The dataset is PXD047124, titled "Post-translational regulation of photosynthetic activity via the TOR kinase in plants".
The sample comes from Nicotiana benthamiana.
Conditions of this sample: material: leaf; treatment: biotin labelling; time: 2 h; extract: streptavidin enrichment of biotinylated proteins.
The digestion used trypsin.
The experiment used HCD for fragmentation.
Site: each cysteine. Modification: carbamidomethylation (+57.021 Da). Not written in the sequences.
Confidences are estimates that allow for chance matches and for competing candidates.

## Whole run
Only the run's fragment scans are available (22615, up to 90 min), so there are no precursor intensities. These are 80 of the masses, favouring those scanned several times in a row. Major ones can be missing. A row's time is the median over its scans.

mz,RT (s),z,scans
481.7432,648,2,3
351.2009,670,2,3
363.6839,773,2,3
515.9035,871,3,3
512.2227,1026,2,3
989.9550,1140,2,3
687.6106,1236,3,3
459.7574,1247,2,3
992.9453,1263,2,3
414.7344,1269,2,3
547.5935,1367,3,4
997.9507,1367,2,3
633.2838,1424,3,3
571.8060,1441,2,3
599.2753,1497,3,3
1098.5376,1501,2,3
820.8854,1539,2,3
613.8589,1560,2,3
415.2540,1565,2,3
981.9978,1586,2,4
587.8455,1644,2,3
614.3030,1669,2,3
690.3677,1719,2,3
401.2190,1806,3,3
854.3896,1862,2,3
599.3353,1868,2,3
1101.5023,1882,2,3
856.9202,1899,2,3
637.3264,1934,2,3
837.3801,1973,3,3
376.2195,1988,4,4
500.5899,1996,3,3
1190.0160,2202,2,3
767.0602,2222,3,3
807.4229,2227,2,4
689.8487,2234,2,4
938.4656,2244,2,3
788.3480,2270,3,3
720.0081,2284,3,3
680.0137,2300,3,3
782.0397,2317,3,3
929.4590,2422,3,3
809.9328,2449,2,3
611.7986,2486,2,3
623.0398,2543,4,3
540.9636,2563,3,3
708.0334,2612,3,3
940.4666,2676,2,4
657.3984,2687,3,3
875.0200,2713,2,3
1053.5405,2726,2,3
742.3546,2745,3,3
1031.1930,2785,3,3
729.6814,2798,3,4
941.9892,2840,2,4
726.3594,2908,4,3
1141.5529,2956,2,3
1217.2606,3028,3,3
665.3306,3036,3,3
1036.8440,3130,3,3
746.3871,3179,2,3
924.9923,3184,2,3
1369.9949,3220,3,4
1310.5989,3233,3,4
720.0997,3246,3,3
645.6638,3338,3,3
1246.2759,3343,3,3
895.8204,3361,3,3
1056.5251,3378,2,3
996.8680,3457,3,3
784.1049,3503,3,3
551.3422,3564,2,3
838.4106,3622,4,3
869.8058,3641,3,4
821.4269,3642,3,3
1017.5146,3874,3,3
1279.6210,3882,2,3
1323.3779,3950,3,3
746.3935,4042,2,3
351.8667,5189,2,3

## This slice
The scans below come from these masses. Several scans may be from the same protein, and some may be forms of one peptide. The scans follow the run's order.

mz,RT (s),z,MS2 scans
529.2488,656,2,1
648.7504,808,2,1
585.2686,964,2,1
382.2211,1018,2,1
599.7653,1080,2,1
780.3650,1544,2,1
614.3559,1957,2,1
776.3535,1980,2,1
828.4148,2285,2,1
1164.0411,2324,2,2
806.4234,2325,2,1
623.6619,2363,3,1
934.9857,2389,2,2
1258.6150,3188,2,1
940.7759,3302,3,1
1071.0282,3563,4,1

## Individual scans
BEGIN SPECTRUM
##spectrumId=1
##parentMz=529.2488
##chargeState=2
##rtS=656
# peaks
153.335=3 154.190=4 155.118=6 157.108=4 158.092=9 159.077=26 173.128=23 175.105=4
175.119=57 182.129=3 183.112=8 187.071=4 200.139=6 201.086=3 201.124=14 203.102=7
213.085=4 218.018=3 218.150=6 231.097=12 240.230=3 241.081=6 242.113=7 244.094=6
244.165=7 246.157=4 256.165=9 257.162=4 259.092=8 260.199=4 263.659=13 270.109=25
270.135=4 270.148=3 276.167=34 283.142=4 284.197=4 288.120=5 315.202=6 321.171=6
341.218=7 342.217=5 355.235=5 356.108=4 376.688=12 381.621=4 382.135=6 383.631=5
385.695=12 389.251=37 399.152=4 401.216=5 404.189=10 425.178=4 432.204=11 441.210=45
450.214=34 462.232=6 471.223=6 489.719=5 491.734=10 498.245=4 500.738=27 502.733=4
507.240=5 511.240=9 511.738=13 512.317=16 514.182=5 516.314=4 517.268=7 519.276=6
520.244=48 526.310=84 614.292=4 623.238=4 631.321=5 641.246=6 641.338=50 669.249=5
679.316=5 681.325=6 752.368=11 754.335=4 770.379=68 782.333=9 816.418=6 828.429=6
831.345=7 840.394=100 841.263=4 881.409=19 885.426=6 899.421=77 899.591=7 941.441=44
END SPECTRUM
First choice: GTEEDHLTR
Chance of being right: 0.99
Protein: Annexin (LOC104235316, A0A1U7XCG9, Nicotiana sylvestris)
Ion assignments: {"y1": 175.119, "y2": 276.167, "y3": 389.251, "y4": 526.310, "y4++": 263.659, "y5": 641.338, "y5++": 321.171, "y6": 770.379, "y6++": 385.695, "y7": 899.421, "y7++": 450.214, "y8++": 500.738, "b2": 159.077, "b3": 288.120, "b6": 669.249, "b7": 782.333, "y1-H2O": 157.108, "y1-NH3": 158.092, "y6-H2O": 752.368, "y6-H2O++": 376.688, "y7-H2O": 881.409, "y7-H2O++": 441.210, "y8-H2O++": 491.734, "b3-H2O": 270.109, "b4-H2O": 399.152, "b5-H2O": 514.182, "a7": 754.335, "precursor-H2O++": 520.244, "int. TE-CO": 203.102, "int. TE": 231.097, "int. EE-H2O": 241.081, "int. EE": 259.092, "int. EDH": 382.135}

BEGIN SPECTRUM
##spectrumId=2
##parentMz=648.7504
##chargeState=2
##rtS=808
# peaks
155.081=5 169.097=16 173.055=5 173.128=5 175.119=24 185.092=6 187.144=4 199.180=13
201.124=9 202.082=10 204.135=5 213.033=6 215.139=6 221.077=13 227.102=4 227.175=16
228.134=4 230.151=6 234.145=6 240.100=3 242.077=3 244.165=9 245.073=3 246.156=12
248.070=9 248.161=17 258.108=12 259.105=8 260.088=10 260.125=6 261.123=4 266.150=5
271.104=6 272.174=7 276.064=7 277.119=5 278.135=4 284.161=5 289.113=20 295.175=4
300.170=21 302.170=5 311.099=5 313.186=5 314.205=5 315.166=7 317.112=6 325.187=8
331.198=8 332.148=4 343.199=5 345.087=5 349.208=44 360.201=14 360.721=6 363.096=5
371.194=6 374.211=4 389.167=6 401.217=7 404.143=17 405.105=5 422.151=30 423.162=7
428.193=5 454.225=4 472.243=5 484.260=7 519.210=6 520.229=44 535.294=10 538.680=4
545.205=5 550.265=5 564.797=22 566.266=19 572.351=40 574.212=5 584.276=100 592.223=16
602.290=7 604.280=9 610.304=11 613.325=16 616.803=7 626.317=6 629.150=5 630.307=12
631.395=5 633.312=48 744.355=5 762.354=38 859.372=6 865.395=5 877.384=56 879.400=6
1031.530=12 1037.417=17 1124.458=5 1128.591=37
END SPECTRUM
First choice: GDSCDELCNAR
Chance of being right: 0.99
Protein: acetyl-CoA C-acyltransferase (LOC104232816, A0A1U7X0N9, Nicotiana sylvestris)
Ion assignments: {"y1": 175.119, "y2": 246.156, "y3": 360.201, "y4": 520.229, "y5": 633.312, "y6": 762.354, "y7": 877.384, "y8": 1037.417, "y8++": 519.210, "b2": 173.055, "b3": 260.088, "y7-H2O": 859.372, "b3-H2O": 242.077, "int. DSC-H2O": 345.087, "int. DSC": 363.096, "int. CDE": 405.105}

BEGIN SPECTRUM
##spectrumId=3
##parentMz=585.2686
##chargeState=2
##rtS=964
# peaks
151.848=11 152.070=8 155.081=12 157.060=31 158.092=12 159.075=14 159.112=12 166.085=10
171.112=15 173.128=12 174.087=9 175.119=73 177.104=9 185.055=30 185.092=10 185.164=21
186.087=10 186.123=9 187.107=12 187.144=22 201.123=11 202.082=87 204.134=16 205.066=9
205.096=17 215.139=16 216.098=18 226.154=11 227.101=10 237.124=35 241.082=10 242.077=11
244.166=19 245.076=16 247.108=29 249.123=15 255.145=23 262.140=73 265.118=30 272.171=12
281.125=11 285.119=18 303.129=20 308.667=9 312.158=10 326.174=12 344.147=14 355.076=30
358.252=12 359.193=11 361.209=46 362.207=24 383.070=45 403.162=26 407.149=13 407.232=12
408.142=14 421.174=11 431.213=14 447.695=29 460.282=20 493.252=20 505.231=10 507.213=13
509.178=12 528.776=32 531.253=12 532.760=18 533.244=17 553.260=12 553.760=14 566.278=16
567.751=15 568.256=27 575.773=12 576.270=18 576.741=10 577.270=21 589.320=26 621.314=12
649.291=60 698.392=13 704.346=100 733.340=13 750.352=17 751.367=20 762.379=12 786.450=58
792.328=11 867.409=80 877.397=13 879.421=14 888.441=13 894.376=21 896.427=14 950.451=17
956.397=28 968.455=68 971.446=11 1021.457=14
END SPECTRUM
First choice: SNTYDEVVDK
Chance of being right: 0.99
Protein: a variant or close relative of ubiquitinyl hydrolase 1 (LOC104246813, A0A1U7YGD6, Nicotiana sylvestris)
Ion assignments: {"y2": 262.140, "y3": 361.209, "y4": 460.282, "y5": 589.320, "y6": 704.346, "y7": 867.409, "y8": 968.455, "b2": 202.082, "b3": 303.129, "y8-H2O": 950.451, "y9-NH3++": 533.244, "b2-NH3": 185.055, "b3-H2O": 285.119, "a2": 174.087, "precursor-H2O++": 576.270, "int. DEV": 344.147, "int. YDE": 408.142}

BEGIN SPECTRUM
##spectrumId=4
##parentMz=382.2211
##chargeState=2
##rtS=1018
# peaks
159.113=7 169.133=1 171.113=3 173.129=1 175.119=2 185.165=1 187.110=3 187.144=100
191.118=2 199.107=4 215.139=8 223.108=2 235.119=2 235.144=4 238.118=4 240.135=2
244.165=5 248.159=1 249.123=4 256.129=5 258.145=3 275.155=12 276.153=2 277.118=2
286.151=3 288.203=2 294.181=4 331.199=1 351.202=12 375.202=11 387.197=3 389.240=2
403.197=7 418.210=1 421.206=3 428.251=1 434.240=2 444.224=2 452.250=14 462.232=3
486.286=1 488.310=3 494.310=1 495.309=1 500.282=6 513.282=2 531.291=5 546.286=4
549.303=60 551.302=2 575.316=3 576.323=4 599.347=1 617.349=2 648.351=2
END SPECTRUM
First choice: TIPTGFK
Chance of being right: 0.55
Protein: 14 kDa proline-rich protein DC2.15-like (LOC104247008, A0A1U7YPS7, Nicotiana sylvestris), if the peptide is right
Ion assignments: {"y2": 294.181, "y3": 351.202, "y4": 452.250, "y5": 549.303, "y5++": 275.155, "b2": 215.139, "y4-H2O": 434.240, "y5-H2O": 531.291, "a2": 187.144, "int. PT-CO": 171.113, "int. PT": 199.107, "int. PTG-H2O": 238.118, "int. PTG": 256.129, "int. PTGF": 403.197}

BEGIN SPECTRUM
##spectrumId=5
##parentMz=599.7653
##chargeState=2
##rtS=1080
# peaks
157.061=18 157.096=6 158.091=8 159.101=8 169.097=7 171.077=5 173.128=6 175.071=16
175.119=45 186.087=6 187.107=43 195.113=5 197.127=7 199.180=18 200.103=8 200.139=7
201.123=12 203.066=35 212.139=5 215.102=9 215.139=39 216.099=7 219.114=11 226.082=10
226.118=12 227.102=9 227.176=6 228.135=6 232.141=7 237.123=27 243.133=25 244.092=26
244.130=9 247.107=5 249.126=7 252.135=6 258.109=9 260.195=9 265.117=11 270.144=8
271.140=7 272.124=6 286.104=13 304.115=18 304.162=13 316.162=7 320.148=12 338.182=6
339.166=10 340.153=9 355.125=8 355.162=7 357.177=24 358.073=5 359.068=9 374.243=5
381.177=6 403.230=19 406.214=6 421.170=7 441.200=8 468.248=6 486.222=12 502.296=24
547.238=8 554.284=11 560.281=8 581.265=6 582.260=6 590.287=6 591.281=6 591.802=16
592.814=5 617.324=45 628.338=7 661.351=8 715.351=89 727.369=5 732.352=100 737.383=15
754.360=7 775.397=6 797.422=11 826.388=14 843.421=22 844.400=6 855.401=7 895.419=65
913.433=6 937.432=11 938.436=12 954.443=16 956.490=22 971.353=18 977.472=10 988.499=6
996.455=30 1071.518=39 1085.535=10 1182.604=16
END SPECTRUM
First choice: SDTYDDVVER
Chance of being right: 0.99
Protein: ubiquitinyl hydrolase 1 (LOC104246813, A0A1U7YGD6, Nicotiana sylvestris)
Ion assignments: {"y1": 175.119, "y2": 304.162, "y3": 403.230, "y4": 502.296, "y5": 617.324, "y6": 732.352, "y7": 895.419, "y8": 996.455, "b2": 203.066, "b3": 304.115, "y1-NH3": 158.091, "y9-H2O++": 547.238, "b3-H2O": 286.104, "a2": 175.071}

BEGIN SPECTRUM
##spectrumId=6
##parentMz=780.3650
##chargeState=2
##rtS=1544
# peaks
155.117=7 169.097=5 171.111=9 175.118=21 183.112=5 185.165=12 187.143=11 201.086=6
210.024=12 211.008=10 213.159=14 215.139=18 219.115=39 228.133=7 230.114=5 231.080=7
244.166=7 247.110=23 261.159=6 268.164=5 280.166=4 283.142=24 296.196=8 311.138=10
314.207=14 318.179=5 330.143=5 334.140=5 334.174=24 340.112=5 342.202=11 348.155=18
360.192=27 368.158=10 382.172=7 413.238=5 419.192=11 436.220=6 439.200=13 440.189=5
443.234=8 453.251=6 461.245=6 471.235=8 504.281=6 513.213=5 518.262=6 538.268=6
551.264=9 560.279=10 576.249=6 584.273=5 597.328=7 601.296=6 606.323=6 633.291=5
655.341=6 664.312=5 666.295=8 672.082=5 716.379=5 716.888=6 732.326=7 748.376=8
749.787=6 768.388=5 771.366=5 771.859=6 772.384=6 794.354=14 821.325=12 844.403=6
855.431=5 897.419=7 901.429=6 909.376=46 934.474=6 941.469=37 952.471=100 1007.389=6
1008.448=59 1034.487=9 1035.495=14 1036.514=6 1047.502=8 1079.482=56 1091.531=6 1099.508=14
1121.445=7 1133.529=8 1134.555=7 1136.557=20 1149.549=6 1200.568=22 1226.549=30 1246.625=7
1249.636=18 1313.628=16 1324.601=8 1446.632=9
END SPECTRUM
First choice: LGYFAVDQDSTSEK
Chance of being right: 0.99
Protein: glutamine--tRNA ligase (LOC104244261, A0A1U7YGK9, Nicotiana sylvestris)
Ion assignments: {"y5": 551.264, "y6": 666.295, "y7": 794.354, "y8": 909.376, "y9": 1008.448, "y10": 1079.482, "y11": 1226.549, "y13": 1446.632, "b2": 171.111, "b3": 334.174, "b7-H2O": 748.376, "precursor-H2O++": 771.366, "precursor-NH3++": 771.859, "int. FAV": 318.179, "int. GYF": 368.158, "int. YFA": 382.172}

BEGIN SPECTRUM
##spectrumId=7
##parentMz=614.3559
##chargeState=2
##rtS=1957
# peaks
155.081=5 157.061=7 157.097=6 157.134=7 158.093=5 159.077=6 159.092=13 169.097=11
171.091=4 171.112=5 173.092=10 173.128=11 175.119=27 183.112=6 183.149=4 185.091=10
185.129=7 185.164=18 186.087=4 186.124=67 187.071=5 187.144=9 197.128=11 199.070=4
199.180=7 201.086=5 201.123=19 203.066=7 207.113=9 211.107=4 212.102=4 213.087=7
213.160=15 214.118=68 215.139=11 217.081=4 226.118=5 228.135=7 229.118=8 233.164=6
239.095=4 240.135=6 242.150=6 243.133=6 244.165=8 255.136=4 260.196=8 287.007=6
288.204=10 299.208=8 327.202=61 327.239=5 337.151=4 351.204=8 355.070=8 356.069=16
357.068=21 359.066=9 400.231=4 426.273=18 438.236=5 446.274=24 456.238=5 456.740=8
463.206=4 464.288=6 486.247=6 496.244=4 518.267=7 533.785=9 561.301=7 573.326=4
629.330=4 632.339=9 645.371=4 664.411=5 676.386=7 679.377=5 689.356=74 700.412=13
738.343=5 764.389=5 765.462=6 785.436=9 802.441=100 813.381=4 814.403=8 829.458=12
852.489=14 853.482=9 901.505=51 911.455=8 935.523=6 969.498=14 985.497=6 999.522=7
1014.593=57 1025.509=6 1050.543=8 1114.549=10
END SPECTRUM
First choice: NVLVIGADALSR
Chance of being right: 0.50
Lower-ranked matches: NVLVIGADAISR (confidence 0.50)
I/L variants: identical fragment masses.
Protein: beta-ketoacyl-[acyl-carrier-protein] synthase III (LOC104218401, A0A1U7VXS4, Nicotiana sylvestris)
Ion assignments under the best match: {"y1": 175.119, "y4": 446.274, "y5": 561.301, "y6": 632.339, "y7": 689.356, "y8": 802.441, "y9": 901.505, "y10": 1014.593, "b2": 214.118, "b3": 327.202, "b4": 426.273, "b9": 853.482, "y1-NH3": 158.093, "a2": 186.124, "a3": 299.208, "int. AL-CO": 157.134, "int. AD-CO": 159.077, "int. IG": 171.112, "int. LS-CO": 173.128, "int. LS-H2O": 183.112, "int. AL": 185.129, "int. VL-CO": 185.164, "int. AD": 187.071, "int. LS": 201.123, "int. VL": 213.160, "int. IGA": 242.150}

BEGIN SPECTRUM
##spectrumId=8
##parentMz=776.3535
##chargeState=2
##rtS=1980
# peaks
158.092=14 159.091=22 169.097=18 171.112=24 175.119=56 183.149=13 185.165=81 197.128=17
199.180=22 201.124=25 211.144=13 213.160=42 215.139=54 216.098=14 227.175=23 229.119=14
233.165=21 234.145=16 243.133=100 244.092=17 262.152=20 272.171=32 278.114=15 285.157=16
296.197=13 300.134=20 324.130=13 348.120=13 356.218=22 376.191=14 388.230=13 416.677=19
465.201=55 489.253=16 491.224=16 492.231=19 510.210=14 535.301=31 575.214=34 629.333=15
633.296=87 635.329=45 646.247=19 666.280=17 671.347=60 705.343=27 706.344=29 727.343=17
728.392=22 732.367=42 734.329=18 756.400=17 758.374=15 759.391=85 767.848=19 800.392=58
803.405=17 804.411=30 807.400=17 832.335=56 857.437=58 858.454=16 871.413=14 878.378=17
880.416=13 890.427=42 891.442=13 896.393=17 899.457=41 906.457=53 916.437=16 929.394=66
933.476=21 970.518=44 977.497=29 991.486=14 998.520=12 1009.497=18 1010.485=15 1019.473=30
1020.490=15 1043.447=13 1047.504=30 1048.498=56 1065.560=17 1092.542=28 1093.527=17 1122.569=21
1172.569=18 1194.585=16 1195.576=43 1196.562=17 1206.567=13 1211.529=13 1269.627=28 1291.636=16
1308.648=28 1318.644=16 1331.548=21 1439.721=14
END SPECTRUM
First choice: [Gln->pyro-Glu]-QAYNDAFSHFNVR
Chance of being right: 0.99
Protein: Haloacid dehalogenase-like hydrolase domain-containing protein At4g39970 (LOC104237045, A0A1U7XEW9, Nicotiana sylvestris)
Ion assignments: {"y1": 175.119, "y3": 388.230, "y4": 535.301, "y6": 759.391, "y7": 906.457, "y8": 977.497, "y8++": 489.253, "y10": 1206.567, "b5": 575.214, "b6": 646.247, "y1-NH3": 158.092, "precursor-NH3++": 767.848}

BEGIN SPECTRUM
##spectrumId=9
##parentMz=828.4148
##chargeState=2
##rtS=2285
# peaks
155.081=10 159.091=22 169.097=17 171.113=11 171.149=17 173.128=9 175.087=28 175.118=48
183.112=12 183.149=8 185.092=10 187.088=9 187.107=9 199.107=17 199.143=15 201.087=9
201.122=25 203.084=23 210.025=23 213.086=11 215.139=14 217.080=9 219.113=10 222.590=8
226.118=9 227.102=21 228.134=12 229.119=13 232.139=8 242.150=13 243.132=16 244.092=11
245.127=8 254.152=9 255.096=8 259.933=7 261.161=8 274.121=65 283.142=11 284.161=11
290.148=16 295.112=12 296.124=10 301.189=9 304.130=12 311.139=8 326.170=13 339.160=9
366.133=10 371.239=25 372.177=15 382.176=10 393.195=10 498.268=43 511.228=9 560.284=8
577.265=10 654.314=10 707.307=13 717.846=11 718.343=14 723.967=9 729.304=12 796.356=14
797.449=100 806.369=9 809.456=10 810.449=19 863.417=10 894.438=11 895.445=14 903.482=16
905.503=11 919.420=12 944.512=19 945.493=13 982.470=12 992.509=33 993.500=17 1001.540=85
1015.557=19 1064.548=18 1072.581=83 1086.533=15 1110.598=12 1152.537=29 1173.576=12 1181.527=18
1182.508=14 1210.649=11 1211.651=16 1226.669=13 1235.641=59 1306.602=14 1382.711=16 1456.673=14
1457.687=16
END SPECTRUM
First choice: MAAFYAGFPETVPVR
Chance of being right: 0.99
Protein: acetyl-CoA C-acyltransferase (LOC104232816, A0A1U7X0N9, Nicotiana sylvestris)
Ion assignments: {"y1": 175.118, "y3": 371.239, "y7": 797.449, "y8": 944.512, "y9": 1001.540, "y10": 1072.581, "y11": 1235.641, "y12": 1382.711, "b2": 203.084, "b3": 274.121, "a2": 175.087, "int. AAF": 290.148, "int. AFY": 382.176}

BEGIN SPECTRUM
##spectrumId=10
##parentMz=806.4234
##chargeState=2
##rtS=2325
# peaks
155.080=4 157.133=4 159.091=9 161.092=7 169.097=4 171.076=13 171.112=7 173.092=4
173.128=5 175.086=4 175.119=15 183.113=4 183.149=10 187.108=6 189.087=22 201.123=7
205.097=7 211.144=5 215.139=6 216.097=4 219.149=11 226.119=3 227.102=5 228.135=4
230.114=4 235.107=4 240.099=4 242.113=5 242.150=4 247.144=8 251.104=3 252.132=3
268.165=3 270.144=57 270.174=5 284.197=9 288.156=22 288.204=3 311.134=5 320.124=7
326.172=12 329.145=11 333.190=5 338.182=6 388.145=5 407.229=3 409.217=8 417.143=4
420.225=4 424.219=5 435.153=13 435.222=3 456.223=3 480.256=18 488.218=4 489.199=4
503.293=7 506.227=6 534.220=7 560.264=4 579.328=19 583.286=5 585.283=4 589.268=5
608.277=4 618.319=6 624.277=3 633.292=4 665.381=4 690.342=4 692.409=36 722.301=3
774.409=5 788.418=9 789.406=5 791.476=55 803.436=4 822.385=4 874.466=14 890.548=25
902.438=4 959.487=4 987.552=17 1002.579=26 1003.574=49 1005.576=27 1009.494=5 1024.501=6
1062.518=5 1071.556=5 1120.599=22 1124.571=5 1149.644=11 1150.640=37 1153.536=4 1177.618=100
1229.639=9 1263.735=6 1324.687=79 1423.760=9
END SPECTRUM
First choice: TSVFGDDVVIVAAYR
Chance of being right: 0.99
Protein: acetyl-CoA C-acyltransferase (LOC104232816, A0A1U7X0N9, Nicotiana sylvestris)
Ion assignments: {"y1": 175.119, "y2": 338.182, "y3": 409.217, "y4": 480.256, "y5": 579.328, "y6": 692.409, "y7": 791.476, "y8": 890.548, "y9": 1005.576, "y9++": 503.293, "y10": 1120.599, "y11": 1177.618, "y12": 1324.687, "y13": 1423.760, "b2": 189.087, "b3": 288.156, "b4": 435.222, "b7": 722.301, "y9-H2O": 987.552, "b2-H2O": 171.076, "b3-H2O": 270.144, "b6-H2O": 589.268, "a2": 161.092, "a4": 407.229, "int. SV-H2O": 169.097, "int. VA": 171.112, "int. SV": 187.108, "int. FG": 205.097, "int. VF-CO": 219.149, "int. AY": 235.107, "int. VAA": 242.150, "int. VF": 247.144, "int. IVA": 284.197, "int. FGD": 320.124, "int. FGDD": 435.153}

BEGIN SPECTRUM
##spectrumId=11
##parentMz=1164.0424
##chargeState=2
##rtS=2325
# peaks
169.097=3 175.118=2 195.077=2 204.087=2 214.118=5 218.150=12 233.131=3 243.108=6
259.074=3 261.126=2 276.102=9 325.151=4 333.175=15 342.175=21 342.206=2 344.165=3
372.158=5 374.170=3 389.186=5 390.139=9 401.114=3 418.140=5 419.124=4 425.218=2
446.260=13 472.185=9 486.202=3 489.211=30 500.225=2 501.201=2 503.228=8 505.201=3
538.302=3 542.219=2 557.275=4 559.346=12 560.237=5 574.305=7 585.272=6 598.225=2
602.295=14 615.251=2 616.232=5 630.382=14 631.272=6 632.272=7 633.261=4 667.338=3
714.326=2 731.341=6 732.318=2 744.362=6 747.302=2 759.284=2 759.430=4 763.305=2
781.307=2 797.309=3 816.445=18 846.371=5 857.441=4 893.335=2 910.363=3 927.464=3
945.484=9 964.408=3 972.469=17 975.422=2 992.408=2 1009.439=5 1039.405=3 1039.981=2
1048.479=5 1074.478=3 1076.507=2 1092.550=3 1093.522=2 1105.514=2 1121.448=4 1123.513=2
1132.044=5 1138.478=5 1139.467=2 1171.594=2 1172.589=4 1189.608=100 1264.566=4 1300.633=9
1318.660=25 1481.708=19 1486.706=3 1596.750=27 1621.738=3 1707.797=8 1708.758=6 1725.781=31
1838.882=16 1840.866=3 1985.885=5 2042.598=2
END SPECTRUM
First choice: VNQM[Oxidation]IEDYEPFEGEALLDAK
Chance of being right: 0.99
Protein: LOW QUALITY PROTEIN: elongation factor 1-gamma 2-like (LOC107766924, A0A1S3XNA5, Nicotiana tabacum)
Ion assignments: {"y2": 218.150, "y3": 333.175, "y4": 446.260, "y5": 559.346, "y6": 630.382, "y7": 759.430, "y8": 816.445, "y9": 945.484, "y10": 1092.550, "y11": 1189.608, "y12": 1318.660, "y13": 1481.708, "y14": 1596.750, "y15": 1725.781, "y16": 1838.882, "y17": 1985.885, "b2": 214.118, "b3": 342.175, "b4": 489.211, "b5": 602.295, "b6": 731.341, "b7": 846.371, "b8": 1009.439, "b9": 1138.478, "y9-H2O": 927.464, "y11-H2O": 1171.594, "y11-NH3": 1172.589, "y12-H2O": 1300.633, "y15-H2O": 1707.797, "y15-NH3": 1708.758, "y18-H2O++": 1048.479, "y19-H2O++": 1105.514, "b3-NH3": 325.151, "b4-NH3": 472.185, "b5-NH3": 585.272, "b6-CH4SO": 667.338, "b6-NH3": 714.326, "b8-NH3": 992.408, "b9-CH4SO": 1074.478, "b9-NH3": 1121.448, "a5": 574.305, "precursor-CH4SO++": 1132.044, "int. M[Oxidation]I-CO": 233.131, "int. NQ": 243.108, "int. M[Oxidation]I": 261.126, "int. QM[Oxidation]": 276.102, "int. EPF": 374.170, "int. QM[Oxidation]I": 389.186, "int. NQM[Oxidation]I": 503.228, "int. PFEGE": 560.237, "int. PFEGEA": 631.272}

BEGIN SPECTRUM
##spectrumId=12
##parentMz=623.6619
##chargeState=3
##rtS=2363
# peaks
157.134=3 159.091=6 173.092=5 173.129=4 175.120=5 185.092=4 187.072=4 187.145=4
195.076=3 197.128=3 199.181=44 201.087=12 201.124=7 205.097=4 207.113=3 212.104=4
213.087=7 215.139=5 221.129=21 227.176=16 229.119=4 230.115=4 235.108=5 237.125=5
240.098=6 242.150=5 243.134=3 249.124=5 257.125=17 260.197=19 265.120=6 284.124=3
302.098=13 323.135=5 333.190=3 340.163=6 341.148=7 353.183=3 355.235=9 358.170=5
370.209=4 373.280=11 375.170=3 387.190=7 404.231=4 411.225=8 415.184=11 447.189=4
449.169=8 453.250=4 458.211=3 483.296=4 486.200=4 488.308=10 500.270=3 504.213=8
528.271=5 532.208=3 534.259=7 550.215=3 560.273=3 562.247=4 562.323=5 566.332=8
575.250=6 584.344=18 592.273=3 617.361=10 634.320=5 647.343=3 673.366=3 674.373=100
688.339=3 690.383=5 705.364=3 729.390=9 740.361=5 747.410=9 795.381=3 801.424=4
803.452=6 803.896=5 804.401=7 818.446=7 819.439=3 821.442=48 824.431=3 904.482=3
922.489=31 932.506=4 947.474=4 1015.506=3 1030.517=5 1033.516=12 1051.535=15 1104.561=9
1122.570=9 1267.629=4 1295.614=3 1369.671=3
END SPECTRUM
First choice: LIQQTYAETFGEDLLK
Chance of being right: 0.99
Protein: Annexin (LOC104235316, A0A1U7XCG9, Nicotiana sylvestris)
Ion assignments: {"y2": 260.197, "y3": 373.280, "y3++": 187.145, "y4": 488.308, "y6": 674.373, "y7": 821.442, "y7++": 411.225, "y8": 922.489, "y9": 1051.535, "y10": 1122.570, "b2": 227.176, "b3": 355.235, "b4": 483.296, "b5": 584.344, "b6": 747.410, "b7": 818.446, "y8-H2O": 904.482, "y9-H2O": 1033.516, "y10-H2O": 1104.561, "y11-H2O": 1267.629, "y11-H2O++": 634.320, "b5-H2O": 566.332, "b6-H2O": 729.390, "b7-NH3": 801.424, "b9-H2O": 1030.517, "a2": 199.181, "int. AE-CO": 173.092, "int. GE": 187.072, "int. AE": 201.087, "int. DL-CO": 201.124, "int. FG": 205.097, "int. YA-CO": 207.113, "int. QT-H2O": 212.104, "int. TF-CO": 221.129, "int. DL": 229.119, "int. QT": 230.115, "int. YA": 235.108, "int. TY-CO": 237.125, "int. IQ": 242.150, "int. TF": 249.124, "int. QQ": 257.125, "int. TY": 265.120, "int. GED": 302.098, "int. QQT-H2O": 340.163, "int. QQT": 358.170, "int. IQQ": 370.209, "int. GEDL": 415.184, "int. FGED": 449.169}

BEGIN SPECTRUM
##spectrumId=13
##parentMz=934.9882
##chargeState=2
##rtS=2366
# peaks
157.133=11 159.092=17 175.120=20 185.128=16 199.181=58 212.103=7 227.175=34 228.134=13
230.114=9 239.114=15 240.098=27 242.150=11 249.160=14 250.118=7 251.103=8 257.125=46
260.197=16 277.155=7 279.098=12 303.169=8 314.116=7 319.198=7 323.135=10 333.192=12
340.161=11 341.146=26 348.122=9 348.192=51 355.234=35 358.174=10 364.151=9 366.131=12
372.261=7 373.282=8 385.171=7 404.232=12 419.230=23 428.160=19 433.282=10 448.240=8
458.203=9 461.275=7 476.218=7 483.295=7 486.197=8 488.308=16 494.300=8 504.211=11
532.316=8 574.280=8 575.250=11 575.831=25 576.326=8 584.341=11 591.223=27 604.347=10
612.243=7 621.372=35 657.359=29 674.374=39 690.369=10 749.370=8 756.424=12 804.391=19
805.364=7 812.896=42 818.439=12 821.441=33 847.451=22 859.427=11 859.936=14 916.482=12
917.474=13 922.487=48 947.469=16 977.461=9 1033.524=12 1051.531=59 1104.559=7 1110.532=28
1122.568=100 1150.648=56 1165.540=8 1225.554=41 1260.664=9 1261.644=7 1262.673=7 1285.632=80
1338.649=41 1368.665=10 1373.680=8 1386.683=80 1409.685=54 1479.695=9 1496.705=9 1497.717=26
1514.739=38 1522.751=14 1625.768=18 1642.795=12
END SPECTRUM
Same neutral mass as scan 12, in a different charge state and at about the same time. Shared peaks include that scan's y2, y3, y4, y6, y7, y8, y9 and y10.
First choice: LIQQTYAETFGEDLLK
Chance of being right: 0.99
Protein: Annexin (LOC104235316, A0A1U7XCG9, Nicotiana sylvestris)
Ion assignments: {"y2": 260.197, "y3": 373.282, "y4": 488.308, "y6": 674.374, "y7": 821.441, "y8": 922.487, "y9": 1051.531, "y10": 1122.568, "y11": 1285.632, "y12": 1386.683, "y13": 1514.739, "y14": 1642.795, "b2": 227.175, "b3": 355.234, "b4": 483.295, "b5": 584.341, "b7": 818.439, "y9-H2O": 1033.524, "y10-H2O": 1104.559, "y12-H2O": 1368.665, "y13-NH3": 1497.717, "y14-NH3": 1625.768, "y14-H2O++": 812.896, "a2": 199.181, "int. QT-H2O": 212.103, "int. QT": 230.114, "int. IQ": 242.150, "int. QQ": 257.125, "int. QQT-H2O": 340.161, "int. QQT": 358.174, "int. YAE": 364.151}
Likely also present: LAYIALDYEQELETAK, charge 2, m/z 935.48; its peaks: b2 185.128, y3 319.198, b3 348.192, y4 448.240, b4 461.275, b5 532.316, y6 690.369, y8 947.469, y9 1110.532, y10 1225.554, y11 1338.649, y12 1409.685

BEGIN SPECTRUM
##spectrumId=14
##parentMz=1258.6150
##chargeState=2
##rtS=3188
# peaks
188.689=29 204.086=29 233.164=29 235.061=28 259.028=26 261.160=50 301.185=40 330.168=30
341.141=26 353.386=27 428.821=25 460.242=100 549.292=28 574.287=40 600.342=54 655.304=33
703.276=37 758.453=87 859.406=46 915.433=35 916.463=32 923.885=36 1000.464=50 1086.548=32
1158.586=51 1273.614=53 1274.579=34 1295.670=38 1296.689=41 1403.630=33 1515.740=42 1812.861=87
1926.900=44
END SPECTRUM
First choice: LFLSENPAELEDWLGDLNPESK
Chance of being right: 0.90
Protein: glutamine--tRNA ligase (LOC104244261, A0A1U7YGK9, Nicotiana sylvestris)
Ion assignments: {"y4": 460.242, "y5": 574.287, "y8": 859.406, "y10": 1158.586, "y11": 1273.614, "y13": 1515.740, "y16": 1812.861, "y17": 1926.900, "b2": 261.160, "a2": 233.164, "int. LSE": 330.168}

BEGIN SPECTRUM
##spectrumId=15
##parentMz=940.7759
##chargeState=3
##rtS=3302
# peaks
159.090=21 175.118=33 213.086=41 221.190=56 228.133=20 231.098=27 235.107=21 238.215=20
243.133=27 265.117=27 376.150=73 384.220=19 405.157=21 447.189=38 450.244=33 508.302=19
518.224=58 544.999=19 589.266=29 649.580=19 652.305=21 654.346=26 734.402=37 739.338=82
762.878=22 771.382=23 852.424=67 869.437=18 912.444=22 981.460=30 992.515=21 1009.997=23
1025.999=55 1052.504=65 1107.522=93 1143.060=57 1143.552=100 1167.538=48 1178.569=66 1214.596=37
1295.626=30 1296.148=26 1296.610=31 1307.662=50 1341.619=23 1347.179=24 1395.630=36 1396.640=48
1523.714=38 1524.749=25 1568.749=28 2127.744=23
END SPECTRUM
First choice: ETYAAAYGEDLLKDLDAELSSN[Deamidated]FQR
Chance of being right: 0.95
Protein: Annexin (LOC104238394, A0A1U7XN46, Nicotiana sylvestris)
Ion assignments: {"y1": 175.118, "y3": 450.244, "y5": 652.305, "y6": 739.338, "y7": 852.424, "y8": 981.460, "y9": 1052.504, "y10": 1167.538, "y12": 1395.630, "y13": 1523.714, "y18++": 1025.999, "y19++": 1107.522, "y20++": 1143.060, "y21++": 1178.569, "y23++": 1295.626, "b2": 231.098, "b2-H2O": 213.086, "b3-H2O": 376.150, "b4-H2O": 447.189, "b5-H2O": 518.224, "b6-H2O": 589.266, "int. YA": 235.107, "int. EL": 243.133, "int. TY": 265.117, "y20++ isotope": 1143.552, "y12 isotope": 1396.640}

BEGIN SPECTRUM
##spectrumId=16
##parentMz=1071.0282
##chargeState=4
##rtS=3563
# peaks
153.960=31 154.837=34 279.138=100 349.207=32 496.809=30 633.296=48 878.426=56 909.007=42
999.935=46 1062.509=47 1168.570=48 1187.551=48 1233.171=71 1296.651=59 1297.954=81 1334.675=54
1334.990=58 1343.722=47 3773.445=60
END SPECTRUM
First choice: no peptide assigned

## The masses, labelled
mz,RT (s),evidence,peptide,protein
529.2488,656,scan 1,GTEEDHLTR,Annexin (A0A1U7XCG9)
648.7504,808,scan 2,GDSCDELCNAR,acetyl-CoA C-acyltransferase (A0A1U7X0N9)
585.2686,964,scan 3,SNTYDEVVDK,a variant or close relative of ubiquitinyl hydrolase 1 (A0A1U7YGD6)
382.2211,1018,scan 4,TIPTGFK (uncertain),"14 kDa proline-rich protein DC2.15-like (A0A1U7YPS7), if the peptide is right"
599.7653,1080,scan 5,SDTYDDVVER,ubiquitinyl hydrolase 1 (A0A1U7YGD6)
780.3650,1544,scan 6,LGYFAVDQDSTSEK,glutamine--tRNA ligase (A0A1U7YGK9)
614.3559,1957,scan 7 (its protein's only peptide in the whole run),NVLVIGADALSR (I or L uncertain),beta-ketoacyl-[acyl-carrier-protein] synthase III (A0A1U7VXS4) (rests on one peptide)
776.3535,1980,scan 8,[Gln->pyro-Glu]-QAYNDAFSHFNVR,Haloacid dehalogenase-like hydrolase domain-containing protein At4g39970 (A0A1U7XEW9)
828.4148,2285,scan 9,MAAFYAGFPETVPVR,acetyl-CoA C-acyltransferase (A0A1U7X0N9)
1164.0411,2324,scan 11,VNQM[Oxidation]IEDYEPFEGEALLDAK,LOW QUALITY PROTEIN: elongation factor 1-gamma 2-like (A0A1S3XNA5)
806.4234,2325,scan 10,TSVFGDDVVIVAAYR,acetyl-CoA C-acyltransferase (A0A1U7X0N9)
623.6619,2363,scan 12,LIQQTYAETFGEDLLK,Annexin (A0A1U7XCG9)
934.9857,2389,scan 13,LIQQTYAETFGEDLLK,Annexin (A0A1U7XCG9)
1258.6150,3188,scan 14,LFLSENPAELEDWLGDLNPESK,glutamine--tRNA ligase (A0A1U7YGK9)
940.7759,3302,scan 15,ETYAAAYGEDLLKDLDAELSSN[Deamidated]FQR,Annexin (A0A1U7XN46)
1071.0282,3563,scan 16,unassigned,-

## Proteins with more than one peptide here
- Scans 1, 12 and 13: 2 peptides of Annexin (LOC104235316, A0A1U7XCG9, Nicotiana sylvestris). These scans cover residues 48-63 and 256-264 of its 314 residues.
- Scans 2, 9 and 10: 3 peptides of acetyl-CoA C-acyltransferase (LOC104232816, A0A1U7X0N9, Nicotiana sylvestris). These scans cover residues 47-61, 120-134 and 441-451 of its 464 residues.
- Scans 3 and 5: 2 peptides of ubiquitinyl hydrolase 1 (LOC104246813, A0A1U7YGD6, Nicotiana sylvestris) or of its close relatives.
- Scans 6 and 14: 2 peptides of glutamine--tRNA ligase (LOC104244261, A0A1U7YGK9, Nicotiana sylvestris). These scans cover residues 713-734 and 760-773 of its 791 residues.